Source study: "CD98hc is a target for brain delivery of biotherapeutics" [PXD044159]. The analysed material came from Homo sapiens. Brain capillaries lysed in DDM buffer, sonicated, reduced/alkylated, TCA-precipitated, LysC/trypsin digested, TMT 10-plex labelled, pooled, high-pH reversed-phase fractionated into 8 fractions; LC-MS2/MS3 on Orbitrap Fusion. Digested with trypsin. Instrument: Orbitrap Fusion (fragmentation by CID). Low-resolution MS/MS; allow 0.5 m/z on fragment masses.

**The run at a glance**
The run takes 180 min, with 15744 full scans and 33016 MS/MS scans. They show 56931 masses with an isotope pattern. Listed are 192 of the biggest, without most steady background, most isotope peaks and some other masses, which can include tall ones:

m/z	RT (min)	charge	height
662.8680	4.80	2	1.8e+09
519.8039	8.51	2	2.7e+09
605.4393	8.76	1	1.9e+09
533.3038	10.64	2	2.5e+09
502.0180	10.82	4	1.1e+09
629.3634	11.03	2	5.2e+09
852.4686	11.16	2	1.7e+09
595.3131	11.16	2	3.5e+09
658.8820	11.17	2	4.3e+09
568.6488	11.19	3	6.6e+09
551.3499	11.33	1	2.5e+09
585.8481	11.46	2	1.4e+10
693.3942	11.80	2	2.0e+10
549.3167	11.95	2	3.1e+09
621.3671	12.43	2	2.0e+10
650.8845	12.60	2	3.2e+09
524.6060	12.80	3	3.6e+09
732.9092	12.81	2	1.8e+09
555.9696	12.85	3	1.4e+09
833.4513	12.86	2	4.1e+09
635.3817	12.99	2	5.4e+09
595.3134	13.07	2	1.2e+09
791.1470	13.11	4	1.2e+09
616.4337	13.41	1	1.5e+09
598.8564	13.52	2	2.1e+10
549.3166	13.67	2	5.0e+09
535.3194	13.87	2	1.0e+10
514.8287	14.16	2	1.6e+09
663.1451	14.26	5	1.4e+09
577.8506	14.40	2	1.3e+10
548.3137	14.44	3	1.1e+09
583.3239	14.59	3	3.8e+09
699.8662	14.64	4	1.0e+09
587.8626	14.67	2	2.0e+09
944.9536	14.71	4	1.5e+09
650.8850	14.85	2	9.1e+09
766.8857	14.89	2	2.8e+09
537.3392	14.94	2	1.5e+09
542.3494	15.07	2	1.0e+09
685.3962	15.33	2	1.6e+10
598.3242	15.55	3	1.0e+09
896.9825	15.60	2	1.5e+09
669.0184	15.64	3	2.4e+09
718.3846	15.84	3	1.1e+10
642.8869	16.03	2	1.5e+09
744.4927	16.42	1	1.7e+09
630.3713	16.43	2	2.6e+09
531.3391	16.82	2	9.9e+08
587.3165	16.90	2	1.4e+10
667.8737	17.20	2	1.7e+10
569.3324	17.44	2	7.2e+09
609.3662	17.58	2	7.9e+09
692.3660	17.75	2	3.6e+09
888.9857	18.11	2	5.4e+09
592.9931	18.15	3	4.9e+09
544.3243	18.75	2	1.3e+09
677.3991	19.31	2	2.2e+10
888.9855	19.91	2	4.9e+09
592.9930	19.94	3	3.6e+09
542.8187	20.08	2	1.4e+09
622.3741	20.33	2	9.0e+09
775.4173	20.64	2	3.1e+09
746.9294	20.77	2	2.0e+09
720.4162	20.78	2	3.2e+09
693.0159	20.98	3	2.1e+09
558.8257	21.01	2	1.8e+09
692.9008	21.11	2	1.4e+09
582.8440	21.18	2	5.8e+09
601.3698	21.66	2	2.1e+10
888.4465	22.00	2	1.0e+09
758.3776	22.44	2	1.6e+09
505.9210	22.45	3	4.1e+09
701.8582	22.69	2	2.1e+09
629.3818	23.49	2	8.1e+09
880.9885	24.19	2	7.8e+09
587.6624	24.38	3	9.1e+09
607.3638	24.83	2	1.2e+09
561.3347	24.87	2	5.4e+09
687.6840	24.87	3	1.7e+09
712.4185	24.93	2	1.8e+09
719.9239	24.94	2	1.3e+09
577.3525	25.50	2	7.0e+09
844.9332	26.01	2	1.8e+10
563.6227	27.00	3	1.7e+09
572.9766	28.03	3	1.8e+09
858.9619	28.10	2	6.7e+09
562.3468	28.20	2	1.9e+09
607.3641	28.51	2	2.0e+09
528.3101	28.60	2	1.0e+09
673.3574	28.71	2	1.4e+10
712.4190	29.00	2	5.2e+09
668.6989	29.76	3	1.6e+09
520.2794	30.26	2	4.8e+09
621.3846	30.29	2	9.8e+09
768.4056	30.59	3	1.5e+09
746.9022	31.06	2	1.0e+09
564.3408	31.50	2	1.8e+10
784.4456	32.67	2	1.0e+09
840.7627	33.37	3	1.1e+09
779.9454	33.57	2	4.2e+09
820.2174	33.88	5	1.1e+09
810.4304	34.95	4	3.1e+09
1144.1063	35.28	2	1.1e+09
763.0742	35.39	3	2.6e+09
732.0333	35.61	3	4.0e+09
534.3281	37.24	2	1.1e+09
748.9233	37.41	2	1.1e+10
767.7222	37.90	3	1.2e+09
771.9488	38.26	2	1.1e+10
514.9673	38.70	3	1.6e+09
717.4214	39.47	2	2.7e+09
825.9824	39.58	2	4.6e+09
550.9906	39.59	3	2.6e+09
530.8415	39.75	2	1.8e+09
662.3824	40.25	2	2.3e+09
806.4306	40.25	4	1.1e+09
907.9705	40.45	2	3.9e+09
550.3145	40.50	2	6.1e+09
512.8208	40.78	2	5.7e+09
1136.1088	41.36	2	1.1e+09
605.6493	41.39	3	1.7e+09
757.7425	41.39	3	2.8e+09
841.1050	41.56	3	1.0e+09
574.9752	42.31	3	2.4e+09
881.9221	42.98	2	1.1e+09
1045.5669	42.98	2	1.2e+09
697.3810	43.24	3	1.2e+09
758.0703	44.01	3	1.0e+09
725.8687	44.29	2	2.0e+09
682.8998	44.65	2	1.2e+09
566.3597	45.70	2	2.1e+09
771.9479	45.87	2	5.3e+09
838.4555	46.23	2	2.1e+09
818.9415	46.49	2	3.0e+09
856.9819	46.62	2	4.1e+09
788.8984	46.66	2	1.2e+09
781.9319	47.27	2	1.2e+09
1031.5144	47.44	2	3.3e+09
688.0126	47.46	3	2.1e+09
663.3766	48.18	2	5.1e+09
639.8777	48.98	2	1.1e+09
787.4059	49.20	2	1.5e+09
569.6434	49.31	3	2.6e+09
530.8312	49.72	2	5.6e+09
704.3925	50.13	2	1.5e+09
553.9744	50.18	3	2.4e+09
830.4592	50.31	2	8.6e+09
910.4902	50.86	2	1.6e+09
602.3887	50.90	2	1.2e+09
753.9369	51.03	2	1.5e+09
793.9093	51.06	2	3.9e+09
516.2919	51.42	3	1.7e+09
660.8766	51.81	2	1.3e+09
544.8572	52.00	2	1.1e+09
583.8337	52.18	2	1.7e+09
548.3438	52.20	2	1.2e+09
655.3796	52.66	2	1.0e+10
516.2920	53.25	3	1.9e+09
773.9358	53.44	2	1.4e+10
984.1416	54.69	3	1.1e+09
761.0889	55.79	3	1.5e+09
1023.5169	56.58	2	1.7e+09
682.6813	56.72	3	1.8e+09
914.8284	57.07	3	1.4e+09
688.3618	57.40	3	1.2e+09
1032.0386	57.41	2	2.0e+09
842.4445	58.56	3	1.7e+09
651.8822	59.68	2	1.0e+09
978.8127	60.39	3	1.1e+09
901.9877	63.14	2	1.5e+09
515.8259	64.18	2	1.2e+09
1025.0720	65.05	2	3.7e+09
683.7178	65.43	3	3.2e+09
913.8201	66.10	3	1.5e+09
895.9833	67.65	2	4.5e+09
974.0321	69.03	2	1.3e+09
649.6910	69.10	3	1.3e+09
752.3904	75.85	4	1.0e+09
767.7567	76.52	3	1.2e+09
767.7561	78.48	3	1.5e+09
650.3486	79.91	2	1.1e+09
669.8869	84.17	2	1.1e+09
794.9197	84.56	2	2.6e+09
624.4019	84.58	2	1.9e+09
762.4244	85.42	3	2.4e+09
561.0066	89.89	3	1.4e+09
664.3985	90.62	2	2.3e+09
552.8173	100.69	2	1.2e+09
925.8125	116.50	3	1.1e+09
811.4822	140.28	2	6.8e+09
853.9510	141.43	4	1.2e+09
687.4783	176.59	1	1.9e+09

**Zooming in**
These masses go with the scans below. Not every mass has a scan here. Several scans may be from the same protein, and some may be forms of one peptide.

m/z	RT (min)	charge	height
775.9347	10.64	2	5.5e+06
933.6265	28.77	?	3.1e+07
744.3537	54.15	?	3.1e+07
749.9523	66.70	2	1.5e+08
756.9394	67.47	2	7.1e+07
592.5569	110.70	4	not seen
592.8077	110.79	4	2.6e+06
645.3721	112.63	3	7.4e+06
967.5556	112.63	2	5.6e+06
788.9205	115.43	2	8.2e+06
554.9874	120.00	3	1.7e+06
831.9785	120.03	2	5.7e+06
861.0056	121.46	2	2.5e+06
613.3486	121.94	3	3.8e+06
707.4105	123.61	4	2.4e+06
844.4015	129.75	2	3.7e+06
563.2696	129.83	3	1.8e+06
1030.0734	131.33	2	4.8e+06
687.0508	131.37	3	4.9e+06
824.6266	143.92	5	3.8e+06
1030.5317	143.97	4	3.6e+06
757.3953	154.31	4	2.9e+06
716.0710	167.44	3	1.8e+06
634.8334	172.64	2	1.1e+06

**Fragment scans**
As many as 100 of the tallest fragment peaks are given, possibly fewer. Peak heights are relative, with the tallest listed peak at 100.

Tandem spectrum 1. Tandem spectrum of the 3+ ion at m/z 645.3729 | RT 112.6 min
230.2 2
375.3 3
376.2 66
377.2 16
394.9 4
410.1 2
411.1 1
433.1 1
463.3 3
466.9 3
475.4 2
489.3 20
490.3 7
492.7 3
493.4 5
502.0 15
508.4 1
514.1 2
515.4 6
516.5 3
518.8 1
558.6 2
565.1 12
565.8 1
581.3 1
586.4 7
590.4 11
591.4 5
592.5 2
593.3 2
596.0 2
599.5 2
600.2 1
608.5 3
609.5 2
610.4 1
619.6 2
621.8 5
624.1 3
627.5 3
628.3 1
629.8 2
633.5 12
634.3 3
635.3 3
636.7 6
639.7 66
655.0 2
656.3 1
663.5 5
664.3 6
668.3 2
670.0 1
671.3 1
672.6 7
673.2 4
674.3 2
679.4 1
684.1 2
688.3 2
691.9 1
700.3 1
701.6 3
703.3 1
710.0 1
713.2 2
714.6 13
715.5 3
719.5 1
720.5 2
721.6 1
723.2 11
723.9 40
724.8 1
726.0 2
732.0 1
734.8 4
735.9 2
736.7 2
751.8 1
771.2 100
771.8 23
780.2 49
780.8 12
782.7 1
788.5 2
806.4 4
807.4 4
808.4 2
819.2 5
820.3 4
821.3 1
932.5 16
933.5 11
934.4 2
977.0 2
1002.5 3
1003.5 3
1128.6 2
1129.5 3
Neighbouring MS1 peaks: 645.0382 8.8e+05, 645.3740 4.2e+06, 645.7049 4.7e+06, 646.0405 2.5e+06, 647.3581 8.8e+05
What each peak is: 376.2 is y1, 377.2 is y1 iso1, 489.3 is y2, 490.3 is y2 iso1, 502.0 is y7++, 515.4 is b7++, 565.1 is b8++, 590.4 is y3, 591.4 is y3 iso1, 633.5 is b3, 634.3 is b3 iso1, 639.7 is precursor-H2O+++, 714.6 is b11-H2O++, 723.9 is b11++, 771.2 is b12-H2O++, 780.2 is b12++, 806.4 is y5, 932.5 is b6, 933.5 is b6 iso1, 1002.5 is y7
Peptide: [TMT6plex]-QQFGELPVSETLK[TMT6plex], probability 99%
Source protein: Collagen alpha-6(IV) chain (COL4A6, Q14031)

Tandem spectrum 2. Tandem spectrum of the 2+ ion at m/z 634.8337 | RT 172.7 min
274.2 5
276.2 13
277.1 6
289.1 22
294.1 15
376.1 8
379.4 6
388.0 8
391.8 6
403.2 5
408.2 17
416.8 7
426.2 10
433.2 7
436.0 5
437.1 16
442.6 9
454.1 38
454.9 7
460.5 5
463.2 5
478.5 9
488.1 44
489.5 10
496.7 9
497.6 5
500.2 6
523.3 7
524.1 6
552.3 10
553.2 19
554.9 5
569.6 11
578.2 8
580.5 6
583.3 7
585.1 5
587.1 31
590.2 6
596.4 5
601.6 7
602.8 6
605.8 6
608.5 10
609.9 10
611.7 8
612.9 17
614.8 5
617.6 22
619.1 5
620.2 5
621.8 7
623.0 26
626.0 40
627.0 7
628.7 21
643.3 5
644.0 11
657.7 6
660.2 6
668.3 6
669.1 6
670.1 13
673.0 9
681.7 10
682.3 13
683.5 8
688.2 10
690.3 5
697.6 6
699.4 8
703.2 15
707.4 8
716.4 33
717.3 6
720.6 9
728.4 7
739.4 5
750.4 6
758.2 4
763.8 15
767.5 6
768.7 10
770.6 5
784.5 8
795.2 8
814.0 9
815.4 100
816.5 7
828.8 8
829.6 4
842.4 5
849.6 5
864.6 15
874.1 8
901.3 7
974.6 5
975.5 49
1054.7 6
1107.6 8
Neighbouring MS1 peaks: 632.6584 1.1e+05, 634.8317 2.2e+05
What each peak is: 294.1 is y2, 437.1 is y3-NH3, 454.1 is y3, 454.9 is y3 iso1, 553.2 is y4, 626.0 is precursor-H2O++, 682.3 is y5, 716.4 is b4, 717.3 is b4 iso1, 815.4 is b5, 816.5 is b5 iso1, 975.5 is b6
Peptide: [TMT6plex]-MLLEVC[Carbamidomethyl]QF, probability 98%
Source protein: Spectrin beta chain, erythrocytic (SPTB, P11277)

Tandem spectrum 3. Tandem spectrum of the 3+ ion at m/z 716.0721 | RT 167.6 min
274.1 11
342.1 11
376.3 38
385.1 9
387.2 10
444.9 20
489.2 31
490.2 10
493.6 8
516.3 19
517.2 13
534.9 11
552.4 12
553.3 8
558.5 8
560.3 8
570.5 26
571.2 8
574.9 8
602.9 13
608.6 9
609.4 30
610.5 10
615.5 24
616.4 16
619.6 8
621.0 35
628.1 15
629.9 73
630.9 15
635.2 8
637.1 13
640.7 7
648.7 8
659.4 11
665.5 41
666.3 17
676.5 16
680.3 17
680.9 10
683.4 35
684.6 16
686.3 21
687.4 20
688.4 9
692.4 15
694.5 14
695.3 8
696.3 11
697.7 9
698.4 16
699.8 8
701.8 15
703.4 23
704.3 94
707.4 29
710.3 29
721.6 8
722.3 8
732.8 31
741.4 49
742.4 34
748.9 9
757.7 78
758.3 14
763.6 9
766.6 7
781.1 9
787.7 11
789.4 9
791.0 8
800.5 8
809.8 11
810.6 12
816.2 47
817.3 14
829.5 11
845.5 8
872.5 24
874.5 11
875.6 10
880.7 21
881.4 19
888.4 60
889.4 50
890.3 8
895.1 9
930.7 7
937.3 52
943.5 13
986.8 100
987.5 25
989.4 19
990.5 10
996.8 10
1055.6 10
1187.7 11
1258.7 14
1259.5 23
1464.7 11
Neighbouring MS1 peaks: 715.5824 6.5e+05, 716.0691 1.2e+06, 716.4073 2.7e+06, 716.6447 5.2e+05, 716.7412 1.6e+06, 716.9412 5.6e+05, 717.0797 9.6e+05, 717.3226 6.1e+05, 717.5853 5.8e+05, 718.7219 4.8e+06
What each peak is: 274.1 is y2, 387.2 is y3, 516.3 is y4, 570.5 is b9-H2O++, 615.5 is y5, 629.9 is y12++, 637.1 is b10++, 680.3 is b11++, 686.3 is y6, 703.4 is y13++, 710.3 is precursor-H2O+++, 741.4 is b5, 757.7 is b13-H2O++, 766.6 is b13++, 800.5 is y15-H2O++, 816.2 is b14++, 874.5 is y8, 880.7 is b15++, 888.4 is b6, 937.3 is b16++, 986.8 is b17++, 989.4 is y9, 990.5 is y9 iso1, 1258.7 is y12
Peptide: [TMT6plex]-VAEVIFPTADSTAVELVR, probability 99%
Source protein: RIMS-binding protein 2 (RIMBP2, O15034)

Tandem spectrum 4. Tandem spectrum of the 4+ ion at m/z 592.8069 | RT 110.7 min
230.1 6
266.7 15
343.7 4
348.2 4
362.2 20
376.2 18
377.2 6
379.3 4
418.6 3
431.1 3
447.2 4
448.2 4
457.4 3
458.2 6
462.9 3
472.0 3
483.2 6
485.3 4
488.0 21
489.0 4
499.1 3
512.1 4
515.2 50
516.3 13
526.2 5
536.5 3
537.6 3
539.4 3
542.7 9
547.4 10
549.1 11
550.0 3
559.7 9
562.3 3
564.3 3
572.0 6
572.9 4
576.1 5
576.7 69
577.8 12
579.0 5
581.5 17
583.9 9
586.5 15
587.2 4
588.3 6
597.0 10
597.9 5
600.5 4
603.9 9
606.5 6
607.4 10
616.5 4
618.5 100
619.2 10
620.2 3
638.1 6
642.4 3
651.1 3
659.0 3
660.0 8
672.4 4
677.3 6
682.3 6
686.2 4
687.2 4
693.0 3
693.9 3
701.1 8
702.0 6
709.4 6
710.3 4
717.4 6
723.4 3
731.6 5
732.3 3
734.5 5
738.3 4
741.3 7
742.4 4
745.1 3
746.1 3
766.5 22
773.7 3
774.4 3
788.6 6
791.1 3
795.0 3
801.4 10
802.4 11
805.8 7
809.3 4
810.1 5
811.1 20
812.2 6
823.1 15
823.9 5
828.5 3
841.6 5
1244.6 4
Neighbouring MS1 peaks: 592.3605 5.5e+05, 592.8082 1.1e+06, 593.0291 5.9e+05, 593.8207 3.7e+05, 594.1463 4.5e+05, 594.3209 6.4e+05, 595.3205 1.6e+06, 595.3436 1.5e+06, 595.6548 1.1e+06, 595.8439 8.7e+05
What each peak is: 362.2 is b5++, 515.2 is b3, 516.3 is b3 iso1, 547.4 is b8++, 549.1 is y5 or y14+++, 581.5 is y10++, 586.5 is b4, 603.9 is b9++, 618.5 is y16+++, 686.2 is y6, 723.4 is b5, 766.5 is y13++, 823.1 is y14++
Peptide: [TMT6plex]-GLDAHLEQIFQEAHGM[Oxidation]VAR isolated at M+1, probability 99%
Source protein: Spectrin beta chain, erythrocytic (SPTB, P11277)

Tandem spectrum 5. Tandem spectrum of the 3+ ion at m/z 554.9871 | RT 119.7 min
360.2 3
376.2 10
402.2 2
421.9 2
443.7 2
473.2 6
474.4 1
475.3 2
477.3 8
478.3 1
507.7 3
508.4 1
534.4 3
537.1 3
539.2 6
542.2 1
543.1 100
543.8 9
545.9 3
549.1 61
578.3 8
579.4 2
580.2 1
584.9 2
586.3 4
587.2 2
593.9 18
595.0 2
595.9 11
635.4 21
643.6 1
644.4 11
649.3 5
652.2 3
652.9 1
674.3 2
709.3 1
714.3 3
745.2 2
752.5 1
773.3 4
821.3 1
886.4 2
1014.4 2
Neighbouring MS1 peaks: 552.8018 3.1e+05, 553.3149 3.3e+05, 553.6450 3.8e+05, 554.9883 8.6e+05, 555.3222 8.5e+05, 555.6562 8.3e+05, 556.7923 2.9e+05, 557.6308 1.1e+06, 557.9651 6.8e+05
What each peak is: 376.2 is y1, 443.7 is b5++, 477.3 is y2, 478.3 is y2 iso1, 507.7 is b6++, 543.1 is b7++, 549.1 is precursor-H2O+++, 578.3 is y3, 579.4 is y3 iso1, 584.9 is b8-H2O++, 593.9 is b8++, 635.4 is b9-H2O++, 644.4 is b9++ or b3, 649.3 is y4, 773.3 is b4, 886.4 is b5, 1014.4 is b6
Peptide: [TMT6plex]-LWDELQATTK[TMT6plex], probability 99%
Source protein: Spectrin beta chain, erythrocytic (SPTB, P11277)

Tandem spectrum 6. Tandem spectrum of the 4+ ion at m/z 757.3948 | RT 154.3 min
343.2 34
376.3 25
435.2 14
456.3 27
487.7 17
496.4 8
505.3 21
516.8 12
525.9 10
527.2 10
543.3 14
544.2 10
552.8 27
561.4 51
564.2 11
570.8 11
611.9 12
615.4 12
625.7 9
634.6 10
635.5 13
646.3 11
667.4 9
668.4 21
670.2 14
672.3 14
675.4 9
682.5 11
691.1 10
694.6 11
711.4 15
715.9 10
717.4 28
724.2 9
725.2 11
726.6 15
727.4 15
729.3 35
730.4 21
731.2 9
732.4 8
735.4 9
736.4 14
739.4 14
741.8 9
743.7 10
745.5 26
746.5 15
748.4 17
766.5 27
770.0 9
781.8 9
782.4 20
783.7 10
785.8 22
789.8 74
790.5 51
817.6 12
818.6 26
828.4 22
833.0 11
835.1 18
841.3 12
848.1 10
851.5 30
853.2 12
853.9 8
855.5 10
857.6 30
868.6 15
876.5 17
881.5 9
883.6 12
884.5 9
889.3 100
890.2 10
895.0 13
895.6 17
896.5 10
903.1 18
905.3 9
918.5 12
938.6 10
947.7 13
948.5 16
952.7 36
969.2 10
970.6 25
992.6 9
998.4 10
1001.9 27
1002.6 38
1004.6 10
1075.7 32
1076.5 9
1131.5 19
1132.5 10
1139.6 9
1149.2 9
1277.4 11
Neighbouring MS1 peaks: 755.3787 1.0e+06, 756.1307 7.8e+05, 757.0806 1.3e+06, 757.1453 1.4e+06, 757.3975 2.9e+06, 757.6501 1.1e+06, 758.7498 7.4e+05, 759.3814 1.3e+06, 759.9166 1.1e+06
What each peak is: 343.2 is y3, 456.3 is y4, 543.3 is y5, 672.3 is y6, 729.3 is y7, 730.4 is y7 iso1, 789.8 is b9++, 876.5 is y8, 903.1 is y14++, 952.7 is y15++ or b12++, 1075.7 is b14++, 1149.2 is b15++
Peptide: [TMT6plex]-C[Carbamidomethyl]EDC[Carbamidomethyl]QSLVK[TMT6plex]PDIVFFGESLPAR isolated at M+1, probability 98%
Source protein: NAD-dependent protein deacetylase sirtuin-2 (SIRT2, Q8IXJ6)

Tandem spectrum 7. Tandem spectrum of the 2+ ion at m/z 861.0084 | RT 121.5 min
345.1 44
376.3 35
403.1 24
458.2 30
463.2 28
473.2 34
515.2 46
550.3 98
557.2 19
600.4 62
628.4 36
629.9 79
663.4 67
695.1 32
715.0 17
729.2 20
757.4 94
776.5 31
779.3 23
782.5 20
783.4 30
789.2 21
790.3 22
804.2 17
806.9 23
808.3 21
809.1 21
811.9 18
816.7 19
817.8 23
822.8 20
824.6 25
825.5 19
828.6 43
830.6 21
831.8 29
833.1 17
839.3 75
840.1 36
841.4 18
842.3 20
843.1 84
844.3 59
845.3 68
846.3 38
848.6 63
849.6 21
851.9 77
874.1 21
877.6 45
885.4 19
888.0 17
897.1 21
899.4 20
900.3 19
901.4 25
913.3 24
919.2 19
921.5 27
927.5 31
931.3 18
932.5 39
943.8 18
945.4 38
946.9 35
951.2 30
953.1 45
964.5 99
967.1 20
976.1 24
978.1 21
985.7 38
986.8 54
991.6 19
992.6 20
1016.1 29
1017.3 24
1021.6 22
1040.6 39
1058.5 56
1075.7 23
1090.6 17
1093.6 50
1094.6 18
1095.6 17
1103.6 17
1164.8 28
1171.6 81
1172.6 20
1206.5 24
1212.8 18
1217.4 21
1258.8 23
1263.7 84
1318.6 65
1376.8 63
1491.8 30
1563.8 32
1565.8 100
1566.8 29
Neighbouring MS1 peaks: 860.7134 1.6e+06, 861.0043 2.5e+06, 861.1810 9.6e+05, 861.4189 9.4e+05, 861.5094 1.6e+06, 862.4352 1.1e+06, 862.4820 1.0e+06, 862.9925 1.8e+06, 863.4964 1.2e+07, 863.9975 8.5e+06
What each peak is: 345.1 is b1, 376.3 is y1, 458.2 is b2, 463.2 is y2, 515.2 is b3, 550.3 is y3, 628.4 is b4, 663.4 is y4, 757.4 is b5, 776.5 is y5, 851.9 is precursor-H2O++, 877.6 is y6, 927.5 is b7-H2O, 945.4 is b7, 964.5 is y7, 1040.6 is b8-H2O, 1058.5 is b8, 1093.6 is y8, 1094.6 is y8 iso1, 1171.6 is b9, 1172.6 is b9 iso1, 1206.5 is y9, 1258.8 is b10, 1263.7 is y10, 1376.8 is y11
Peptide: [TMT6plex]-DLGLESTLISSK[TMT6plex], probability 99%
Source protein: Rho guanine nucleotide exchange factor 12 (ARHGEF12, Q9NZN5)

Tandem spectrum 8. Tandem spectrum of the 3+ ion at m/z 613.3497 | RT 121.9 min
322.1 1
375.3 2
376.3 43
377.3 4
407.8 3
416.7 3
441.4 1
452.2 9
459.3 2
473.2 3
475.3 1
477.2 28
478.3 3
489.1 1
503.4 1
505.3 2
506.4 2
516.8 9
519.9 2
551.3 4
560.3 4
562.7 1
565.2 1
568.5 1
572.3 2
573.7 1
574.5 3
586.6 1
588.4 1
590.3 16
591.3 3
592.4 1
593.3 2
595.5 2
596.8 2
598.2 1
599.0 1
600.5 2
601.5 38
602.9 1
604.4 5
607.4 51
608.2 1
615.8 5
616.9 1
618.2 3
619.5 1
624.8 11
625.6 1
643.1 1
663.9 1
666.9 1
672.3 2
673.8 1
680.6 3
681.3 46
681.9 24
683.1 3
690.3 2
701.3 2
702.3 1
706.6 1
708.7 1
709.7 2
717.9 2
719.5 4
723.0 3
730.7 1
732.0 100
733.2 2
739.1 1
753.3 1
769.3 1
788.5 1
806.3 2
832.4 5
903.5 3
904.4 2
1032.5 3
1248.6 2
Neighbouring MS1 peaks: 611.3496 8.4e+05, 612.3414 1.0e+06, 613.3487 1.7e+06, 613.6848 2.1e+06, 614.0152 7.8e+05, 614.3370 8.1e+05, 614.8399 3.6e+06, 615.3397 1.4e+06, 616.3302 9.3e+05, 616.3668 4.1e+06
What each peak is: 376.3 is y1, 377.3 is y1 iso1, 407.8 is b6-H2O++, 416.7 is b6++, 452.2 is b7++, 477.2 is y2 or a3, 516.8 is b8++, 590.3 is y3, 591.3 is y3 iso1, 607.4 is precursor-H2O+++, 615.8 is b10-H2O++, 618.2 is b4, 624.8 is b10++, 681.3 is b11++, 723.0 is b12-H2O++, 732.0 is b12++, 832.4 is b6, 903.5 is b7, 904.4 is b7 iso1, 1032.5 is b8
Peptide: [TMT6plex]-SMGLTLAESELTK[TMT6plex], probability 99%
Source protein: Rho guanine nucleotide exchange factor 12 (ARHGEF12, Q9NZN5)

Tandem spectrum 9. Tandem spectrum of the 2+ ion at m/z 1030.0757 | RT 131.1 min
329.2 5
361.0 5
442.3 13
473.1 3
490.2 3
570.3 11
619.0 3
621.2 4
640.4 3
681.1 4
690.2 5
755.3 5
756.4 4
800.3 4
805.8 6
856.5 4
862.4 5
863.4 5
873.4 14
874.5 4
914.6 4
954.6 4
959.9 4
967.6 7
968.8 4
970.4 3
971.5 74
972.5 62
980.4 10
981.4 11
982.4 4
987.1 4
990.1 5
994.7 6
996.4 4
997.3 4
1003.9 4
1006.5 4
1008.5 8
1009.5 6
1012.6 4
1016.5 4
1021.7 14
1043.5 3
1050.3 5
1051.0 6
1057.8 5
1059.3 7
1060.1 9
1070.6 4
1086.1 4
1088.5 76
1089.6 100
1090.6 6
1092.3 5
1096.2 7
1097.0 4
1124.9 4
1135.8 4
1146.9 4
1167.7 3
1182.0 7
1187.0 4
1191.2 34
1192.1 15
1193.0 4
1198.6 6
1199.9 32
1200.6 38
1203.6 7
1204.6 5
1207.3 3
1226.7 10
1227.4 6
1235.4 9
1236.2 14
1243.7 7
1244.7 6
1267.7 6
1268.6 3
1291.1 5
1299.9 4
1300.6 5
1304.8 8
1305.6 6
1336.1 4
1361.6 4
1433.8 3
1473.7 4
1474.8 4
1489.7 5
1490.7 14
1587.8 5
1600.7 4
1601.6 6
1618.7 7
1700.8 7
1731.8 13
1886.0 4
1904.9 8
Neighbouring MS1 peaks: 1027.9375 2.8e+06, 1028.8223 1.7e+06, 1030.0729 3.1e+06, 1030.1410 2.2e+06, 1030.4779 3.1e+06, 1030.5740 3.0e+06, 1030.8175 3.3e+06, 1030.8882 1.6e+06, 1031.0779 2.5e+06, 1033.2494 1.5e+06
What each peak is: 329.2 is b1, 442.3 is b2, 473.1 is y4, 570.3 is b3, 755.3 is b5, 856.5 is b6, 862.4 is y7, 954.6 is b7-NH3, 971.5 is b7, 1070.6 is y9-H2O, 1088.5 is y9, 1203.6 is y10, 1204.6 is y10 iso1, 1473.7 is b11, 1474.8 is b11 iso1, 1489.7 is y13, 1600.7 is y14-NH3
Peptide: [TMT6plex]-VIQGQTDPEYLLLGQR, probability 99%
Source protein: Spectrin beta chain, erythrocytic (SPTB, P11277)

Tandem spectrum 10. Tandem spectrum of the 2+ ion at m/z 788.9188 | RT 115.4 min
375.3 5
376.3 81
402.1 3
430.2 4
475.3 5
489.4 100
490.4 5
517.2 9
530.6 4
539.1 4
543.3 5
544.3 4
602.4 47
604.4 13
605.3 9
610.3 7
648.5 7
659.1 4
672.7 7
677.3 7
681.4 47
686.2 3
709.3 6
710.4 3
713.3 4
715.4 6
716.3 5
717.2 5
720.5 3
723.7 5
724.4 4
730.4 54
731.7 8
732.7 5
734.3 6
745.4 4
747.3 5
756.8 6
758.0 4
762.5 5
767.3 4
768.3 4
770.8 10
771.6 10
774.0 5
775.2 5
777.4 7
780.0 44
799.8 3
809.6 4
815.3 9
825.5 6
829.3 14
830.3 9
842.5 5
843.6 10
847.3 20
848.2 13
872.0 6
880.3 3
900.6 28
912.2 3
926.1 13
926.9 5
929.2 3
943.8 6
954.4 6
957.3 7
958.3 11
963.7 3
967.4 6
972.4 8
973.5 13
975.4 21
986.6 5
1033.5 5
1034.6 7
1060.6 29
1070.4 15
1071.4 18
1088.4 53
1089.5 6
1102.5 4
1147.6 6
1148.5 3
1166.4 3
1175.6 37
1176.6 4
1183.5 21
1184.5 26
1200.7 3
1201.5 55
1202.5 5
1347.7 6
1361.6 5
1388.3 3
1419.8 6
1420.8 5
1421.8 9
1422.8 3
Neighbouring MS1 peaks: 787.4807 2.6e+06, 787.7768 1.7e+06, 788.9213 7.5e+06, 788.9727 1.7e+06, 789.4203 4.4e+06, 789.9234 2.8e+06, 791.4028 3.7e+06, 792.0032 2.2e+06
What each peak is: 376.3 is y1, 402.1 is b3, 489.4 is y2, 490.4 is y2 iso1, 517.2 is b4, 602.4 is y3, 659.1 is b5-H2O, 677.3 is b5, 681.4 is y9++, 730.4 is y4, 734.3 is b6, 780.0 is precursor-H2O++, 829.3 is b7-H2O, 830.3 is b7-H2O iso1, 843.6 is y5, 847.3 is b7, 848.2 is b7 iso1, 900.6 is y6, 957.3 is b8-H2O, 958.3 is b8-NH3, 975.4 is b8, 1060.6 is y7, 1070.4 is b9-H2O, 1071.4 is b9-NH3, 1088.4 is b9, 1089.5 is b9 iso1, 1175.6 is y8, 1176.6 is y8 iso1, 1183.5 is b10-H2O, 1184.5 is b10-NH3, 1201.5 is b10, 1202.5 is b10 iso1
Peptide: NTWDC[Carbamidomethyl]GLQILK[TMT6plex], probability 99%
Source protein: Tricarboxylate transport protein, mitochondrial (SLC25A1, P53007)

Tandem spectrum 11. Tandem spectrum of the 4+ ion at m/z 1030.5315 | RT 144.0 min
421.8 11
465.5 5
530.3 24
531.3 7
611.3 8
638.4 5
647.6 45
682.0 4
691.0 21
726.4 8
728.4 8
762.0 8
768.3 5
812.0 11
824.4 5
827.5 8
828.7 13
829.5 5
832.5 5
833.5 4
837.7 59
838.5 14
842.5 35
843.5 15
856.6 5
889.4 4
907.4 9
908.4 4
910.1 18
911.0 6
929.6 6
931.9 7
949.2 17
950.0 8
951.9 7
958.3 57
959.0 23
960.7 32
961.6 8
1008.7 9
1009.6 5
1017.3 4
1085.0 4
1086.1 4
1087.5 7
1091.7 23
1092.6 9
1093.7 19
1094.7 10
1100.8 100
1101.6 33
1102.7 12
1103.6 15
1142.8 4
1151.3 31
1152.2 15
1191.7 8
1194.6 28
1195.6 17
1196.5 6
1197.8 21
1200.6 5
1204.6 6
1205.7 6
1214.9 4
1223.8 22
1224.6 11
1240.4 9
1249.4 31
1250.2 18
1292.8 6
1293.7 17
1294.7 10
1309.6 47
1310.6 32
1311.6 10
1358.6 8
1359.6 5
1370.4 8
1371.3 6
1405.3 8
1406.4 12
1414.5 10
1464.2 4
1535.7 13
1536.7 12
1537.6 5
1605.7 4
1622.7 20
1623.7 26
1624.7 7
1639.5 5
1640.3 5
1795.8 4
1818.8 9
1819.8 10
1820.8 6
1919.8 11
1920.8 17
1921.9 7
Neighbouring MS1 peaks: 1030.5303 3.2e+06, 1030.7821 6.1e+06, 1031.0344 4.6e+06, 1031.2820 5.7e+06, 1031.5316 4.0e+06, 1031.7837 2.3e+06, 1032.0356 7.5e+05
What each peak is: 421.8 is y7++, 530.3 is y3, 647.6 is y12++, 691.0 is y13++, 728.4 is y6-NH3, 812.0 is b13++, 824.4 is y7-H2O, 837.7 is y16++, 842.5 is y7, 843.5 is y7 iso1, 929.6 is y8, 949.2 is y19-H2O++, 958.3 is y19++, 960.7 is b16++, 1008.7 is y20++, 1091.7 is y22-H2O++, 1100.8 is y22++, 1151.3 is y23++ or b20++, 1191.7 is y24-H2O++, 1194.6 is b9, 1195.6 is b9 iso1, 1200.6 is y24++, 1223.8 is b22++, 1249.4 is y25++, 1292.8 is y26++, 1293.7 is y12, 1294.7 is y12 iso1, 1309.6 is b10, 1310.6 is b10 iso1, 1370.4 is b25++, 1535.7 is b12, 1536.7 is b12 iso1, 1605.7 is b13-NH3, 1622.7 is b13, 1639.5 is b31++, 1818.8 is b15, 1819.8 is b15 iso1, 1919.8 is b16
Peptide: [TMT6plex]-AMVADNSLYDPESPVTPSTPGSPPVSPGPLSPGGTPGK[TMT6plex], probability 90%
Source protein: RELT-like protein 1 (RELL1, Q8IUW5)

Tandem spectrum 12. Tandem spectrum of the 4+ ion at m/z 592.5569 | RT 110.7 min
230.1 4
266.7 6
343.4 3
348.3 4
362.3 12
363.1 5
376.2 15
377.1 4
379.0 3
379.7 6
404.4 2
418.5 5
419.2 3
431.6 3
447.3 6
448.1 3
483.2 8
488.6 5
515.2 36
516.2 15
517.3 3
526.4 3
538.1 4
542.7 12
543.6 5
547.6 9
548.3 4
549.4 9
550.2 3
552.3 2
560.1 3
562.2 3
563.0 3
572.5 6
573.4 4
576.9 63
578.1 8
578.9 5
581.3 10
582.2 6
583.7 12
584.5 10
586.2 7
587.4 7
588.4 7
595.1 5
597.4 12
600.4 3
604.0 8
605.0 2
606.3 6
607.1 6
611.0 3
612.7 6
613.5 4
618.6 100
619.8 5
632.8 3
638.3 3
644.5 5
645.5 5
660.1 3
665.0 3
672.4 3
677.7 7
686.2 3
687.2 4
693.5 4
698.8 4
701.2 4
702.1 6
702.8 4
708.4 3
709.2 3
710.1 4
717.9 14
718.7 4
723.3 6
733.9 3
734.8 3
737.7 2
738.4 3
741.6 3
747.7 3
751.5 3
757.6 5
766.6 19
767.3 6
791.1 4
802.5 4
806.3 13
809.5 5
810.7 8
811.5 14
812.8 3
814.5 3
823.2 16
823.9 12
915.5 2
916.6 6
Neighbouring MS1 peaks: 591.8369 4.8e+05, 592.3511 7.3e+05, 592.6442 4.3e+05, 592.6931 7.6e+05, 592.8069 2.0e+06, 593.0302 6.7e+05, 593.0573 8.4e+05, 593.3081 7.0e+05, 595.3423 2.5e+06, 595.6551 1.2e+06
What each peak is: 362.3 is b5++, 483.2 is b7++, 515.2 is b3, 516.2 is b3 iso1, 547.6 is b8++, 549.4 is y5 or y14+++, 581.3 is y10++, 586.2 is b4, 604.0 is b9++, 618.6 is y16+++, 686.2 is y6, 723.3 is b5, 766.6 is y13++, 806.3 is b12++, 823.2 is y14++
Peptide: [TMT6plex]-GLDAHLEQIFQEAHGM[Oxidation]VAR, probability 99%
Source protein: Spectrin beta chain, erythrocytic (SPTB, P11277)

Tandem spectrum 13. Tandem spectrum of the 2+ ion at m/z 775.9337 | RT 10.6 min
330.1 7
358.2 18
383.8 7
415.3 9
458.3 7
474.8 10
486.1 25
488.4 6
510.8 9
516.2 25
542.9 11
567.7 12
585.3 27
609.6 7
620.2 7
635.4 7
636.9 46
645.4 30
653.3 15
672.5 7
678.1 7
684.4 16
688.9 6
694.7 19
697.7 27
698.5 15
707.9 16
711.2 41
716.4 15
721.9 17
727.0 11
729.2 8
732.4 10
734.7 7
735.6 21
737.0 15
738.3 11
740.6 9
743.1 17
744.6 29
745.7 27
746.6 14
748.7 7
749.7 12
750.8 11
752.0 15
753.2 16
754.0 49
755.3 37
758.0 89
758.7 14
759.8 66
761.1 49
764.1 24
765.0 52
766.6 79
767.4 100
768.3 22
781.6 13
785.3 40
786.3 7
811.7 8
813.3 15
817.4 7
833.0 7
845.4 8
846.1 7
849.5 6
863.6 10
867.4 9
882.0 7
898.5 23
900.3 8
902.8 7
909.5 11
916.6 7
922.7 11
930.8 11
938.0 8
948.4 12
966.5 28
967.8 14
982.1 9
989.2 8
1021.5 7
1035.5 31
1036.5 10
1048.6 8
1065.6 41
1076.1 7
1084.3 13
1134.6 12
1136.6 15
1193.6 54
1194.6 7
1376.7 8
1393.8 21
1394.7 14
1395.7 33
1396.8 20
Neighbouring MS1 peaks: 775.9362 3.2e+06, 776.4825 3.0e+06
What each peak is: 330.1 is a1, 358.2 is b1, 415.3 is b2, 486.1 is y4, 488.4 is a3, 516.2 is b3, 585.3 is y5, 635.4 is b4-H2O, 653.3 is b4, 684.4 is y6, 688.9 is b11++, 766.6 is precursor-H2O++, 785.3 is y7, 786.3 is y7 iso1, 849.5 is b6-H2O, 867.4 is b6, 898.5 is y8, 948.4 is b7-H2O, 966.5 is b7, 1035.5 is y9, 1036.5 is y9 iso1, 1048.6 is b8-NH3, 1065.6 is b8, 1134.6 is b9-H2O, 1136.6 is y10, 1193.6 is y11, 1194.6 is y11 iso1, 1376.7 is b11
Peptide: [TMT6plex]-QGTHITVVSHSR, probability 99%
Source protein: Pyruvate dehydrogenase E1 component subunit beta, mitochondrial (PDHB, P11177)

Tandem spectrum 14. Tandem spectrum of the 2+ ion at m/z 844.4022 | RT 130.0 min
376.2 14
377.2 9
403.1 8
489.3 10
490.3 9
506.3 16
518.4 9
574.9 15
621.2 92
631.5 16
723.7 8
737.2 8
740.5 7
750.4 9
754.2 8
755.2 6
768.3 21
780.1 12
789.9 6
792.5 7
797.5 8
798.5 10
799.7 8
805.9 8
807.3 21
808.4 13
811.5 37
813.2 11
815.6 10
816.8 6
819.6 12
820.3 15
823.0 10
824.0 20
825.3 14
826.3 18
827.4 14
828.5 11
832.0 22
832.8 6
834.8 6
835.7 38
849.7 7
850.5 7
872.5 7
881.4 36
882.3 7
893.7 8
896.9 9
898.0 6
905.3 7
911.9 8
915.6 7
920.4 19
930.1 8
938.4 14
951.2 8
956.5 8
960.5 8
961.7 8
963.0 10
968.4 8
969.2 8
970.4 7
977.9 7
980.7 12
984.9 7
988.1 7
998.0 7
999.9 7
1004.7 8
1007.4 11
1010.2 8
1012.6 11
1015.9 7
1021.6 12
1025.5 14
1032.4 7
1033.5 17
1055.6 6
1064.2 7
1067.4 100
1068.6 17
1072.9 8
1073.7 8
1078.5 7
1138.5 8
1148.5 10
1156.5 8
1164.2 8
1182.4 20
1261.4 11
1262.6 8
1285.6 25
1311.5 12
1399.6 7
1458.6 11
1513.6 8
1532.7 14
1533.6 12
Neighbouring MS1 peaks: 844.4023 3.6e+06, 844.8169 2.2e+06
What each peak is: 377.2 is b1, 403.1 is y3, 506.3 is b2, 621.2 is b3, 750.4 is b4-H2O or y6, 768.3 is b4, 807.3 is y7, 808.4 is y7 iso1, 835.7 is precursor-H2O++, 881.4 is b5, 882.3 is b5 iso1, 920.4 is y8, 938.4 is b6, 1007.4 is b7-H2O, 1025.5 is b7, 1067.4 is y9, 1068.6 is y9 iso1, 1138.5 is b8-H2O, 1156.5 is b8, 1182.4 is y10, 1285.6 is b9, 1311.5 is y11, 1399.6 is b10, 1513.6 is b11
Peptide: [TMT6plex]-FEDFLGSMENNR, probability 99%
Source protein: Spectrin beta chain, erythrocytic (SPTB, P11277)

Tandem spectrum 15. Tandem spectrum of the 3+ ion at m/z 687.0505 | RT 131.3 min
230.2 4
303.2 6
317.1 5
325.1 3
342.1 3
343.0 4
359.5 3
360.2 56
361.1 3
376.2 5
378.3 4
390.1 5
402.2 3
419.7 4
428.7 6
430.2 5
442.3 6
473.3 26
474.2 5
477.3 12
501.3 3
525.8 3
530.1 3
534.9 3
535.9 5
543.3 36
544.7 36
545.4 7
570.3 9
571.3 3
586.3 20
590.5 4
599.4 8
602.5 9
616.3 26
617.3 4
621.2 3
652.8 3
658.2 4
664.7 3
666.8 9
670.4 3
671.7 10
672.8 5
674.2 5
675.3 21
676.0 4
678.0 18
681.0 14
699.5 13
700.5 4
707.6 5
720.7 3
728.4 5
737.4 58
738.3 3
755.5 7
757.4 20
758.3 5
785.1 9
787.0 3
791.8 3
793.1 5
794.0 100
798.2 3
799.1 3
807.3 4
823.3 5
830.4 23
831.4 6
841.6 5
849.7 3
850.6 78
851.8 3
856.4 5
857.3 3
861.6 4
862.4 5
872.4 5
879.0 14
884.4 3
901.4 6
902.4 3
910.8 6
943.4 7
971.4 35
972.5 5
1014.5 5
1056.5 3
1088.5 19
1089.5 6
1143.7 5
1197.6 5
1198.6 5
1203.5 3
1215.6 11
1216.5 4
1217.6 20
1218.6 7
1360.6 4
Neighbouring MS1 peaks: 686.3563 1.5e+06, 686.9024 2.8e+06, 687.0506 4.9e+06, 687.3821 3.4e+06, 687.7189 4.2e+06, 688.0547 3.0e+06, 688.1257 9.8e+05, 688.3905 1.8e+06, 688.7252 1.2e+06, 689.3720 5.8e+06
The same neutral mass as scan 9, in a different charge state and at about the same time. Recurring here: that scan's b2, b3, b5, b6, b7, y4, y7 and y9.
What each peak is: 303.2 is y2, 360.2 is y3, 361.1 is y3 iso1, 442.3 is b2, 473.3 is y4, 474.2 is y4 iso1, 544.7 is y9++, 570.3 is b3, 571.3 is b3 iso1, 586.3 is y5, 599.4 is b9++ or a4, 602.5 is y10++, 652.8 is y11++, 671.7 is b10-H2O++, 699.5 is y6, 700.5 is y6 iso1, 737.4 is b11++ or b5-H2O, 755.5 is b5, 785.1 is b12-H2O++, 794.0 is b12++, 850.6 is b13++, 856.4 is b6, 857.3 is b6 iso1, 862.4 is y7, 879.0 is b14++, 971.4 is b7, 972.5 is b7 iso1, 1088.5 is y9, 1089.5 is y9 iso1, 1197.6 is b9, 1198.6 is b9 iso1, 1360.6 is b10
Peptide: [TMT6plex]-VIQGQTDPEYLLLGQR, probability 99%
Source protein: Spectrin beta chain, erythrocytic (SPTB, P11277)

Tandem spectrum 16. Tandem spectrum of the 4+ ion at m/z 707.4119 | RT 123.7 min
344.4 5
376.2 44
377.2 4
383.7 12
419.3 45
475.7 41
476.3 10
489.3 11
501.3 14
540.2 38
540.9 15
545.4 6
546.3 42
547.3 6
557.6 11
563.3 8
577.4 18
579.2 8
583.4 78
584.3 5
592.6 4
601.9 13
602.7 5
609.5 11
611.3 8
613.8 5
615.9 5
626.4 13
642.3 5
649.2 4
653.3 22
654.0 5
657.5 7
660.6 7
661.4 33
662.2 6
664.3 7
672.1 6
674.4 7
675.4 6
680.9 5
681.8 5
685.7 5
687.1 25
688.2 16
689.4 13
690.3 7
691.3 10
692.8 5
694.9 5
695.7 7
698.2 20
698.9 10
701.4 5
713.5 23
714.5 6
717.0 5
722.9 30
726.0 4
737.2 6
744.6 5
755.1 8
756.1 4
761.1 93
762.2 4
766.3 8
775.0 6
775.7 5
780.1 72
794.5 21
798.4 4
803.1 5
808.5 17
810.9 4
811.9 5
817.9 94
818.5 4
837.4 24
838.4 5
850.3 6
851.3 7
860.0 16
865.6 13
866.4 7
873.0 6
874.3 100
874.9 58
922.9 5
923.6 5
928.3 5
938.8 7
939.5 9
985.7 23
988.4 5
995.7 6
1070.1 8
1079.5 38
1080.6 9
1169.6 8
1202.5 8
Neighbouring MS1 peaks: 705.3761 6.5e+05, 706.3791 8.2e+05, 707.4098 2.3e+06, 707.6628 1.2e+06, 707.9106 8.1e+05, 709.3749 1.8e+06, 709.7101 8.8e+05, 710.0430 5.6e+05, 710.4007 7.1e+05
What each peak is: 376.2 is y1, 377.2 is y1 iso1, 383.7 is b6++, 419.3 is b7++, 489.3 is y2, 501.3 is b3, 540.2 is b9++, 546.3 is y3, 547.3 is y3 iso1, 583.4 is y14+++, 626.4 is y15+++, 653.3 is b11++, 661.4 is y4, 662.2 is y4 iso1, 766.3 is b6, 794.5 is b14-H2O++, 837.4 is b7, 838.4 is b7 iso1, 860.0 is b15++, 865.6 is y14-H2O++, 874.3 is y14++, 939.5 is y15++, 985.7 is b17++, 1079.5 is b9, 1080.6 is b9 iso1, 1169.6 is b21++
Peptide: [TMT6plex]-GTLPPAALEPQTTVIHNPVDGIK[TMT6plex], probability 99%
Source protein: Calcium/calmodulin-dependent protein kinase type II subunit beta (CAMK2B, Q13554)

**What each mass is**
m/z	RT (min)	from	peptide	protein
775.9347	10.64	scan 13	[TMT6plex]-QGTHITVVSHSR	PDHB
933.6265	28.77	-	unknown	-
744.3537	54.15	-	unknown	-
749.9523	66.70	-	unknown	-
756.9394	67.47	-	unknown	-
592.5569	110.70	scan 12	[TMT6plex]-GLDAHLEQIFQEAHGM[Oxidation]VAR	SPTB
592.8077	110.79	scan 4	[TMT6plex]-GLDAHLEQIFQEAHGM[Oxidation]VAR isolated at M+1	SPTB
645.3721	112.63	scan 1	[TMT6plex]-QQFGELPVSETLK[TMT6plex]	COL4A6
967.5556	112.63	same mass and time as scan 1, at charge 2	[TMT6plex]-QQFGELPVSETLK[TMT6plex]	COL4A6
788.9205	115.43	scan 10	NTWDC[Carbamidomethyl]GLQILK[TMT6plex]	SLC25A1
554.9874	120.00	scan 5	[TMT6plex]-LWDELQATTK[TMT6plex]	SPTB
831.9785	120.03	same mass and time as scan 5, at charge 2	[TMT6plex]-LWDELQATTK[TMT6plex]	SPTB
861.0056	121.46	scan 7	[TMT6plex]-DLGLESTLISSK[TMT6plex]	ARHGEF12
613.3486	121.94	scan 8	[TMT6plex]-SMGLTLAESELTK[TMT6plex]	ARHGEF12
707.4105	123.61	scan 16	[TMT6plex]-GTLPPAALEPQTTVIHNPVDGIK[TMT6plex]	CAMK2B
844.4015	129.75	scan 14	[TMT6plex]-FEDFLGSMENNR	SPTB
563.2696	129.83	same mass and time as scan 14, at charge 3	[TMT6plex]-FEDFLGSMENNR	SPTB
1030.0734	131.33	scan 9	[TMT6plex]-VIQGQTDPEYLLLGQR	SPTB
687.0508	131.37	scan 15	[TMT6plex]-VIQGQTDPEYLLLGQR	SPTB
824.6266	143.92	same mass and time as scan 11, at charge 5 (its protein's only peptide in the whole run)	[TMT6plex]-AMVADNSLYDPESPVTPSTPGSPPVSPGPLSPGGTPGK[TMT6plex]	RELL1 (rests on one peptide)
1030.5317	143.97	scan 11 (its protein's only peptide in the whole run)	[TMT6plex]-AMVADNSLYDPESPVTPSTPGSPPVSPGPLSPGGTPGK[TMT6plex]	RELL1 (rests on one peptide)
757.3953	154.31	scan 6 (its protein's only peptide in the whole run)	[TMT6plex]-C[Carbamidomethyl]EDC[Carbamidomethyl]QSLVK[TMT6plex]PDIVFFGESLPAR isolated at M+1	SIRT2 (rests on one peptide)
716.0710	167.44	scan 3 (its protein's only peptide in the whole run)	[TMT6plex]-VAEVIFPTADSTAVELVR	RIMBP2 (rests on one peptide)
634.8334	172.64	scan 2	[TMT6plex]-MLLEVC[Carbamidomethyl]QF	SPTB

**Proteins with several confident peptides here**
- Scans 2, 4, 5, 9, 12, 14 and 15: 5 peptides of Spectrin beta chain, erythrocytic (SPTB, P11277). These scans cover residues 688-706, 1127-1142, 1210-1221, 1360-1369 and 2007-2014 of its 2137 residues.
- Scans 7 and 8: 2 peptides of Rho guanine nucleotide exchange factor 12 (ARHGEF12, Q9NZN5). These scans cover residues 488-500 and 1180-1191 of its 1544 residues.